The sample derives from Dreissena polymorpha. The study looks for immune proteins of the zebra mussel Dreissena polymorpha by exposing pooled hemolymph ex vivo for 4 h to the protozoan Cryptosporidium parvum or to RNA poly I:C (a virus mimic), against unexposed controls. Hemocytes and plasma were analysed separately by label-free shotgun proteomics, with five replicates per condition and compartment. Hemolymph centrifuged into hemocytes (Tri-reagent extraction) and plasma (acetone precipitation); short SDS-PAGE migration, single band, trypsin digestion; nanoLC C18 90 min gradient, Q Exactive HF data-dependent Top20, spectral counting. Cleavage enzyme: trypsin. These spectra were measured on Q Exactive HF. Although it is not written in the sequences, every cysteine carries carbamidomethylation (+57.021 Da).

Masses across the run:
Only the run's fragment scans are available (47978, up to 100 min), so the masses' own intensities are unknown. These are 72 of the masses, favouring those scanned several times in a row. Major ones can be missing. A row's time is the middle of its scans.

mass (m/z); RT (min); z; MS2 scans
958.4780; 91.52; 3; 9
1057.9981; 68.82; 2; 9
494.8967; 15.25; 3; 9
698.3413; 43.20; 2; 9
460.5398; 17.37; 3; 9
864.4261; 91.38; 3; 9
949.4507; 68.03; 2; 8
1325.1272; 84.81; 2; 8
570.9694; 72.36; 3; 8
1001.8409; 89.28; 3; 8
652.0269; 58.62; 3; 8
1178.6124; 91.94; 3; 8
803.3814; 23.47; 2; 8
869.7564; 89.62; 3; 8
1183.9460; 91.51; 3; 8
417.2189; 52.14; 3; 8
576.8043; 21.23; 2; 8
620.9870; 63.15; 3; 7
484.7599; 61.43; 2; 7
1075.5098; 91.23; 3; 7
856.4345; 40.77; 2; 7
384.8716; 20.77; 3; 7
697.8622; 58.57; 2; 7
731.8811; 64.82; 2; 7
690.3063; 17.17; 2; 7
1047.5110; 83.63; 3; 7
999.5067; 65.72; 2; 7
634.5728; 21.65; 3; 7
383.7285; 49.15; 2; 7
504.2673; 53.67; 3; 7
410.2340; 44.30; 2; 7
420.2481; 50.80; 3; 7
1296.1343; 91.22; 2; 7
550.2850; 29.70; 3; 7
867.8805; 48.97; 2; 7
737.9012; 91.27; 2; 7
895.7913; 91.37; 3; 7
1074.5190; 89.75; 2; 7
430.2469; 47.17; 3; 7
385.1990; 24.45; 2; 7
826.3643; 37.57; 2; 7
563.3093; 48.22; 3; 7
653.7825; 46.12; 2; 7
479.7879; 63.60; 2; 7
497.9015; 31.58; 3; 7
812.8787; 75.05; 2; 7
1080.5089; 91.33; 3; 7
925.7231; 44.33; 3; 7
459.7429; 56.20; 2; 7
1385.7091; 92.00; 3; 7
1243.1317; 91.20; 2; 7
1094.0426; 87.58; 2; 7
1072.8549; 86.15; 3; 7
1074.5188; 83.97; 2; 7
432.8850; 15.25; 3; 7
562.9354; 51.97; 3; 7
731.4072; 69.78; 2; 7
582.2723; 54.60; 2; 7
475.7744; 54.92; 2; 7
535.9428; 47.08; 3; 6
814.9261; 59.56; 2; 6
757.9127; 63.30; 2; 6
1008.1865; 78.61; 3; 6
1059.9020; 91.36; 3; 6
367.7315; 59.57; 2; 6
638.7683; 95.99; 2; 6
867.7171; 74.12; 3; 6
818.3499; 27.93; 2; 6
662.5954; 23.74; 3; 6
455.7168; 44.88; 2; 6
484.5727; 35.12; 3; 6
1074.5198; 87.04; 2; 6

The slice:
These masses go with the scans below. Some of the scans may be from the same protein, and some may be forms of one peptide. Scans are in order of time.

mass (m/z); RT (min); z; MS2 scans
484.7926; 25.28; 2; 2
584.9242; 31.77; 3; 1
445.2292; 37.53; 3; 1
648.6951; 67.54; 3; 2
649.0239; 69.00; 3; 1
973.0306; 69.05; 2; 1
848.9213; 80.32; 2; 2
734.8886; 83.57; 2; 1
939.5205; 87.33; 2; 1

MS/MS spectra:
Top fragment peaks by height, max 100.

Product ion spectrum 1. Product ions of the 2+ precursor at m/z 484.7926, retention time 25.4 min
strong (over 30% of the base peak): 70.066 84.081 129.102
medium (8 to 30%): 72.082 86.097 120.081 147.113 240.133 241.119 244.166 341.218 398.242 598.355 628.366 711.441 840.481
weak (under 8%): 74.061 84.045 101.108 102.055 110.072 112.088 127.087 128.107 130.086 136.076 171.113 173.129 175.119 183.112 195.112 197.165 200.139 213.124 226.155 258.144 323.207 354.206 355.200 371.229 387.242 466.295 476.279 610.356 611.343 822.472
Proposed peptides:
1. KELLSGPPK | 0.99
Protein: Peptidase S1 domain-containing protein (DPMN_149688, A0A9D4FGA7)
Identified fragments: y1 +K at 147.113; y2 +P at 244.166; y3 +P at 341.218; y4 +G at 398.242; y6 +LS at 598.355; y7 +L at 711.441; y8 +E at 840.481; b2 +KE at 258.144; b3 +L at 371.229; b6 +LSG at 628.366; b8 +PP at 822.472; y1-H2O at 129.102; y1-NH3 at 130.086; y2-H2O at 226.155; y3-H2O at 323.207; b2-H2O at 240.133; b2-NH3 at 241.119; b3-NH3 at 354.206; b6-H2O at 610.356; b6-NH3 at 611.343; a1 at 101.108; parent-NH3++ at 476.279; internal-PP at 195.112; internal-LSGP at 355.200; imm. P at 70.066; imm. E-H2O at 84.045; imm. K-NH3 at 84.081; imm. L/I at 86.097; imm. E at 102.055

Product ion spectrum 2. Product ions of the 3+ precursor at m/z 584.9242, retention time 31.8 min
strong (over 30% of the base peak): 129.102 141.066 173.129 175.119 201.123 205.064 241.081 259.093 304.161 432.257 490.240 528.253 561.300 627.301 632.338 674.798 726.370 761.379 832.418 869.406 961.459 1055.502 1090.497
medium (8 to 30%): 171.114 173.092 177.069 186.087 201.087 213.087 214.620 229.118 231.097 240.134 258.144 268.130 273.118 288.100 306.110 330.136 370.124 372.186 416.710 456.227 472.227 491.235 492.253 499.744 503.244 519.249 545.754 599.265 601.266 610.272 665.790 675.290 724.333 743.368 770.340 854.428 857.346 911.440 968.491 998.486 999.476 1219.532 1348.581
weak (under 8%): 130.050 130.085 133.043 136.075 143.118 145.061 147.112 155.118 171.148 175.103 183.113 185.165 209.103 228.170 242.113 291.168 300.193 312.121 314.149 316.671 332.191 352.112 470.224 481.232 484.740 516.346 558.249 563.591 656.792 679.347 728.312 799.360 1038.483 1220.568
Proposed peptides:
1. M(+15.99)GTVEEEEAEAEKER | 0.99
Protein: Peptidase S1 domain-containing protein (DPMN_149688, A0A9D4FGA7)
Identified fragments: y1 +R at 175.119; y2 +E at 304.161; y3 +K at 432.257; y4 +E at 561.300; y5 +A at 632.338; y5++ at 316.671; y6 +E at 761.379; y7 +A at 832.418; y7++ at 416.710; y8 +E at 961.459; y8++ at 481.232; y9 +E at 1090.497; y9++ at 545.754; y10 +E at 1219.532; y10++ at 610.272; y11 +E at 1348.581; y11++ at 674.798; y12++ +V at 724.333; b2 +M(+15.99)G at 205.064; b3 +T at 306.110; y6-H2O at 743.368; y6-H2O++ at 372.186; y8-H2O++ at 472.227; y10-H2O++ at 601.266; y11-H2O++ at 665.790; b2-CH4SO at 141.066; b3-CH4SO at 242.113; b3-H2O at 288.100; b5-CH4SO at 470.224; b6-CH4SO at 599.265; b7-CH4SO at 728.312; b8-CH4SO at 857.346; a2 at 177.069; parent-CH4SO+++ at 563.591
Looks chimeric with: IGSGQVHWER/2 at m/z 584.80, with b2 at 171.114; b3 at 258.144; y3 at 490.240; y4 at 627.301; b7 at 679.347; y5 at 726.370; y6 at 854.428; y8 at 998.486; y9 at 1055.502

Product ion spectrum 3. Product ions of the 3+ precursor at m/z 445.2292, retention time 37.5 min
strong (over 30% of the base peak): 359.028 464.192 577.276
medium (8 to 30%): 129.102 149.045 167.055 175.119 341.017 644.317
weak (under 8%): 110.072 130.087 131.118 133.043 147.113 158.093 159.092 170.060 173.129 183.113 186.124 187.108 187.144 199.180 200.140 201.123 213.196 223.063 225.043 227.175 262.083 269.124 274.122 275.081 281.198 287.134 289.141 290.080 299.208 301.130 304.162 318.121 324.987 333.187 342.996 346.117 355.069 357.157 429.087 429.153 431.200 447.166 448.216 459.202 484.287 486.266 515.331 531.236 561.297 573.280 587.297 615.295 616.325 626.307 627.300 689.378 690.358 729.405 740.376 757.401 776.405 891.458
Proposed peptides:
1. GKLCGGALLCER | 0.98
Protein: Peptidase S1 domain-containing protein (DPMN_149688, A0A9D4FGA7)
Identified fragments: y1 +R at 175.119; y2 +E at 304.162; y3 +C at 464.192; y4 +L at 577.276; y4++ at 289.141; y5 +L at 690.358; b2 +GK at 186.124; b3 +L at 299.208; b6 +CGG at 573.280; b7 +A at 644.317; b8 +L at 757.401; y1-NH3 at 158.093; y2-NH3 at 287.134; y3-NH3 at 447.166; b3-H2O at 281.198; b7-H2O at 626.307; b8-NH3 at 740.376; a7 at 616.325; a8 at 729.405; internal-CGG at 275.081; internal-CGGA at 346.117; imm. C(cam) at 133.043

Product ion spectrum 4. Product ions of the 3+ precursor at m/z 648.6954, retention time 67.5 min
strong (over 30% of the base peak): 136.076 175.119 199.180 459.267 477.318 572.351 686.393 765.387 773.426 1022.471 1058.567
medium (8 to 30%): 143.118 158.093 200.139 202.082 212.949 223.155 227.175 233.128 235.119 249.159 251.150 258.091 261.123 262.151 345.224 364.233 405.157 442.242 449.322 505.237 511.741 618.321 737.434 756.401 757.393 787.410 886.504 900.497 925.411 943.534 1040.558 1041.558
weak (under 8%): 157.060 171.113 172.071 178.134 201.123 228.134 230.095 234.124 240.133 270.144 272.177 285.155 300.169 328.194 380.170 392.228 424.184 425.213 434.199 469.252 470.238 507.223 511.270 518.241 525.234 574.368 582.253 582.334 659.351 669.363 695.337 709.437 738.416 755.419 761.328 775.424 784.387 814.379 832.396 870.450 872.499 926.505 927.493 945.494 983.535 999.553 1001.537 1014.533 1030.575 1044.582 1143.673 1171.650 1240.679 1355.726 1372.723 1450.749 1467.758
Proposed peptides:
1. IILHPYYTGLSNINGIR | 0.99
Protein: Peptidase S1 domain-containing protein (DPMN_149688, A0A9D4FGA7)
Identified fragments: y1 +R at 175.119; y3 +GI at 345.224; y4 +N at 459.267; y5 +I at 572.351; y6 +N at 686.393; y7 +S at 773.426; y8 +L at 886.504; y9 +G at 943.534; y10 +T at 1044.582; y13 +PYY at 1467.758; b2 +II at 227.175; b4 +LH at 477.318; b5 +P at 574.368; b6 +Y at 737.434; b7 +Y at 900.497; b8 +T at 1001.537; b9 +G at 1058.567; b10 +L at 1171.650; b12 +SN at 1372.723; y1-NH3 at 158.093; y3-NH3 at 328.194; y4-NH3 at 442.242; y6-NH3 at 669.363; y7-H2O at 755.419; y7-NH3 at 756.401; y9-NH3 at 926.505; b8-H2O at 983.535; b9-H2O at 1040.558; b11-H2O at 1240.679; a2 at 199.180; a4 at 449.322; a6 at 709.437; a7 at 872.499; a9 at 1030.575; internal-GL-CO at 143.118; internal-GL at 171.113; internal-NG at 172.071; internal-NI-CO at 200.139; internal-LS at 201.123; internal-SN at 202.082; internal-LH-CO at 223.155; internal-NI at 228.134; internal-PY-CO at 233.128; internal-HP at 235.119; internal-LH at 251.150; internal-PY at 261.123; internal-ING at 285.155; internal-ILH at 364.233; internal-PYY at 424.184; internal-LHPY at 511.270; internal-PYYT at 525.234; internal-PYYTG at 582.253; internal-PYYTGL at 695.337; imm. Y at 136.076; b9-H2O iso1 at 1041.558

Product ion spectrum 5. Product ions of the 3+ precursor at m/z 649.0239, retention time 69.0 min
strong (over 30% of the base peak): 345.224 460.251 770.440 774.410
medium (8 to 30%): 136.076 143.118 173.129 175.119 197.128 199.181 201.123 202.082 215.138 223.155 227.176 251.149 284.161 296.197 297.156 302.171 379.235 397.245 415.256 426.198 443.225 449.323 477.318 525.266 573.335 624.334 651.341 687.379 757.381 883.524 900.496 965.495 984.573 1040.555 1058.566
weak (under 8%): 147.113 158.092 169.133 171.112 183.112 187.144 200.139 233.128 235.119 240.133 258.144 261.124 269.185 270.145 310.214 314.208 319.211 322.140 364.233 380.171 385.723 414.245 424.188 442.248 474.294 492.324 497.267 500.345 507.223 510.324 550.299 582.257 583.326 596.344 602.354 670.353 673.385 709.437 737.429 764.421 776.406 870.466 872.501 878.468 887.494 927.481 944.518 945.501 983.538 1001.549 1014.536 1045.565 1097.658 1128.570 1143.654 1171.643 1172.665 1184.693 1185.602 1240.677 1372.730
Against scan 4, this peptide measures about 0.99 Da heavier. Shared peaks include that scan's b6, b7, b8, b9, b10, b12, y1 and y3. Moved by the same mass: scan 4's y4 to 460.251, y5 to 573.335, y6 to 687.379, y7 to 774.410, y8 to 887.494.
Proposed peptides:
1. IILHPYYTGLSNIN(+0.98)GIR | 0.99
Protein: Peptidase S1 domain-containing protein (DPMN_149688, A0A9D4FGA7)
Identified fragments: y1 +R at 175.119; y3 +GI at 345.224; y4 +N(+0.98) at 460.251; y5 +I at 573.335; y6 +N at 687.379; y7 +S at 774.410; y8 +L at 887.494; y9 +G at 944.518; y10 +T at 1045.565; b2 +II at 227.176; b4 +LH at 477.318; b6 +PY at 737.429; b7 +Y at 900.496; b8 +T at 1001.549; b9 +G at 1058.566; b10 +L at 1171.643; b12 +SN at 1372.730; y1-NH3 at 158.092; y4-NH3 at 443.225; y6-NH3 at 670.353; y7-NH3 at 757.381; y8-NH3 at 870.466; y9-NH3 at 927.481; b8-H2O at 983.538; b9-H2O at 1040.555; b11-H2O at 1240.677; a2 at 199.181; a4 at 449.323; a6 at 709.437; a7 at 872.501; a10 at 1143.654; internal-GL-CO at 143.118; internal-GL at 171.112; internal-LS-CO at 173.129; internal-LS-H2O at 183.112; internal-LS at 201.123; internal-SN at 202.082; internal-LH-CO at 223.155; internal-PY-CO at 233.128; internal-HP at 235.119; internal-GLS-H2O at 240.133; internal-LH at 251.149; internal-GLS at 258.144; internal-PY at 261.124; internal-YTG at 322.140; internal-ILH at 364.233; internal-PYY at 424.188; internal-PYYTG at 582.257; imm. Y at 136.076

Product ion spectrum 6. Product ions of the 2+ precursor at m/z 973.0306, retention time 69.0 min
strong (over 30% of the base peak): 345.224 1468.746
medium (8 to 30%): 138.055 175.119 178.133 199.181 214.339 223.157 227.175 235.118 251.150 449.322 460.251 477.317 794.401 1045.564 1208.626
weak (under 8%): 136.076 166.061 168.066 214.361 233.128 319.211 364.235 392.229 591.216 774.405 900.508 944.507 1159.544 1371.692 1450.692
The same neutral mass as scan 5, at another charge and at about the same time. The peaks in common include scan 5's b2, b4, y1, y3, y4, y7, y9 and y10.
Proposed peptides:
1. IILHPYYTGLSNIN(+0.98)GIR | 0.99
Protein: Peptidase S1 domain-containing protein (DPMN_149688, A0A9D4FGA7)
Identified fragments: y1 +R at 175.119; y3 +GI at 345.224; y4 +N(+0.98) at 460.251; y7 +SNI at 774.405; y9 +GL at 944.507; y10 +T at 1045.564; y11 +Y at 1208.626; y12 +Y at 1371.692; y13 +P at 1468.746; b2 +II at 227.175; b4 +LH at 477.317; y14-H2O++ at 794.401; a2 at 199.181; a4 at 449.322; internal-LH-CO at 223.157; internal-HP at 235.118; internal-LH at 251.150; internal-ILH at 364.235; imm. Y at 136.076

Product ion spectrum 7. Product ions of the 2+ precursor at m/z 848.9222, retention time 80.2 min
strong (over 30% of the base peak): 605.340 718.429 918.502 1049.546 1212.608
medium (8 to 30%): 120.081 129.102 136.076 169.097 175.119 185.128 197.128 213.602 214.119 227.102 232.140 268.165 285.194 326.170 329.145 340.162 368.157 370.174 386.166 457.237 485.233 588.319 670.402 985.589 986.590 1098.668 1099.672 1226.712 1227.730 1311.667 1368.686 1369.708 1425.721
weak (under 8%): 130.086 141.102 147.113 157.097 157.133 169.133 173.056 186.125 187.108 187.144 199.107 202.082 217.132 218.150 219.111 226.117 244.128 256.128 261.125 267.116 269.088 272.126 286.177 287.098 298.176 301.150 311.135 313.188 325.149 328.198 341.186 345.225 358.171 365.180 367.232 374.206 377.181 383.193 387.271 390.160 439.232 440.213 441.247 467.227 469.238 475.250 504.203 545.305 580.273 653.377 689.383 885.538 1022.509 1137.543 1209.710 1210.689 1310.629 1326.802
Proposed peptides:
1. GDVGGVYMAELPYLGR | 0.99
Protein: Peptidase S1 domain-containing protein (DPMN_149688, A0A9D4FGA7)
Identified fragments: y1 +R at 175.119; y2 +G at 232.140; y3 +L at 345.225; y5 +PY at 605.340; y6 +L at 718.429; y8 +AE at 918.502; y9 +M at 1049.546; y10 +Y at 1212.608; y11 +V at 1311.667; y12 +G at 1368.686; y13 +G at 1425.721; b2 +GD at 173.056; b3 +V at 272.126; b4 +G at 329.145; b5 +G at 386.166; b6 +V at 485.233; y3-NH3 at 328.198; y5-NH3 at 588.319; b4-H2O at 311.135; b5-H2O at 368.157; b6-H2O at 467.227; a3 at 244.128; a4 at 301.150; a5 at 358.171; a6 at 457.237; internal-VG-CO at 129.102; internal-VG at 157.097; internal-VGG at 214.119; internal-PY at 261.125; internal-VGGV at 313.188; internal-LPY at 374.206; internal-GGVY at 377.181; imm. Y at 136.076

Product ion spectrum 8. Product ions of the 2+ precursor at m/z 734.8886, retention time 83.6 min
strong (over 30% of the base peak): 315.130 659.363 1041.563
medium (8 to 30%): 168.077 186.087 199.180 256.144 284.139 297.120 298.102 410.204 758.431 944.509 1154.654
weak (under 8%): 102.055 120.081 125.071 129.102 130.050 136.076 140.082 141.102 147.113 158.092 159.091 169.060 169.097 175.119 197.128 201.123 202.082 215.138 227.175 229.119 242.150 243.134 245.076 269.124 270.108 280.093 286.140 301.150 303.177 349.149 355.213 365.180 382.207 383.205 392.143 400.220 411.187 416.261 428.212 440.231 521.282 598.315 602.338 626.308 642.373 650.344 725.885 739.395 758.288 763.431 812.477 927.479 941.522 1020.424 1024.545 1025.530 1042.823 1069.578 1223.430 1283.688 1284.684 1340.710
Proposed peptides:
1. QGELPWVGWIGAR | 0.99
Protein: Peptidase S1 domain-containing protein (DPMN_149688, A0A9D4FGA7)
Identified fragments: y1 +R at 175.119; y3 +GA at 303.177; y4 +I at 416.261; y5 +W at 602.338; y6 +G at 659.363; y7 +V at 758.431; y8 +W at 944.509; y9 +P at 1041.563; y9++ at 521.282; y10 +L at 1154.654; y11 +E at 1283.688; y12 +G at 1340.710; b2 +QG at 186.087; b3 +E at 315.130; b4 +L at 428.212; y8-NH3 at 927.479; y9-NH3 at 1024.545; b2-H2O at 168.077; b2-NH3 at 169.060; b3-H2O at 297.120; b3-NH3 at 298.102; b4-H2O at 410.204; b4-NH3 at 411.187; a2 at 158.092; a4 at 400.220; parent-H2O++ at 725.885; internal-EL-CO at 215.138; internal-IGA at 242.150; internal-EL at 243.134; internal-PW-CO at 256.144; internal-PW at 284.139; internal-PWV at 383.205; internal-PWVG at 440.231; internal-PWVGW at 626.308; internal-PWVGWI at 739.395; imm. E at 102.055; imm. W at 159.091; y11 iso1 at 1284.684

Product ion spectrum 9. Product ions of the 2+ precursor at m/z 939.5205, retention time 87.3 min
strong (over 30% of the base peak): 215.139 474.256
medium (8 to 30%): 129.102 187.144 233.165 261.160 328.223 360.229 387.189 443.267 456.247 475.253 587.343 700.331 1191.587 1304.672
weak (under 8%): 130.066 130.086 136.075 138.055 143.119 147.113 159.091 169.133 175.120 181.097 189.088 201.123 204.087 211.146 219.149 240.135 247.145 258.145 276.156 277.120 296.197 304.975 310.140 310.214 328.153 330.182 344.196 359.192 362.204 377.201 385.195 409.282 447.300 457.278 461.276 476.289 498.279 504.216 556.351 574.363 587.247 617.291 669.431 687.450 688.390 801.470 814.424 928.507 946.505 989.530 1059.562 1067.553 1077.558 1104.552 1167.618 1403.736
Proposed peptides:
1. TIIFVLSDGMLTIPTEK | 0.99
Protein: Peptidase S1 domain-containing protein (DPMN_149688, A0A9D4FGA7)
Identified fragments: y1 +K at 147.113; y2 +E at 276.156; y3 +T at 377.201; y4 +P at 474.256; y5 +I at 587.343; y6 +T at 688.390; y7 +L at 801.470; y9 +GM at 989.530; y10 +D at 1104.552; y11 +S at 1191.587; y12 +L at 1304.672; y13 +V at 1403.736; b2 +TI at 215.139; b3 +I at 328.223; b5 +FV at 574.363; b6 +L at 687.450; b10 at 1077.558; y1-H2O at 129.102; y1-NH3 at 130.086; y2-H2O at 258.145; y3-H2O at 359.192; y4-H2O at 456.247; b3-H2O at 310.214; b4-H2O at 457.278; b5-H2O at 556.351; b6-H2O at 669.431; b9-H2O at 928.507; b10-H2O at 1059.562; a2 at 187.144; internal-LS at 201.123; internal-IP at 211.146; internal-FV-CO at 219.149; internal-IF-CO at 233.165; internal-FV at 247.145; internal-IF at 261.160; internal-PTE-H2O at 310.140; internal-PTE at 328.153; internal-IFV at 360.229

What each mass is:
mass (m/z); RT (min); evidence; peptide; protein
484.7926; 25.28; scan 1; KELLSGPPK; Peptidase S1 domain-containing protein (A0A9D4FGA7)
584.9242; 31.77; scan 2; M(+15.99)GTVEEEEAEAEKER; Peptidase S1 domain-containing protein (A0A9D4FGA7)
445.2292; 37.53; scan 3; GKLCGGALLCER; Peptidase S1 domain-containing protein (A0A9D4FGA7)
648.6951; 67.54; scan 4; IILHPYYTGLSNINGIR; Peptidase S1 domain-containing protein (A0A9D4FGA7)
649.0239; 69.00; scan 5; IILHPYYTGLSNIN(+0.98)GIR; Peptidase S1 domain-containing protein (A0A9D4FGA7)
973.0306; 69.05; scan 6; IILHPYYTGLSNIN(+0.98)GIR; Peptidase S1 domain-containing protein (A0A9D4FGA7)
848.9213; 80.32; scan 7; GDVGGVYMAELPYLGR; Peptidase S1 domain-containing protein (A0A9D4FGA7)
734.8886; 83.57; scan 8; QGELPWVGWIGAR; Peptidase S1 domain-containing protein (A0A9D4FGA7)
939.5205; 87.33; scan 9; TIIFVLSDGMLTIPTEK; Peptidase S1 domain-containing protein (A0A9D4FGA7)

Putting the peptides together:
- Scans 1, 2, 3, 4, 5, 6, 7, 8 and 9: 7 peptides of Peptidase S1 domain-containing protein (DPMN_149688, A0A9D4FGA7). These scans cover residues 63-79, 153-161, 184-208, 269-285, 399-414 and 458-472 of its 513 residues.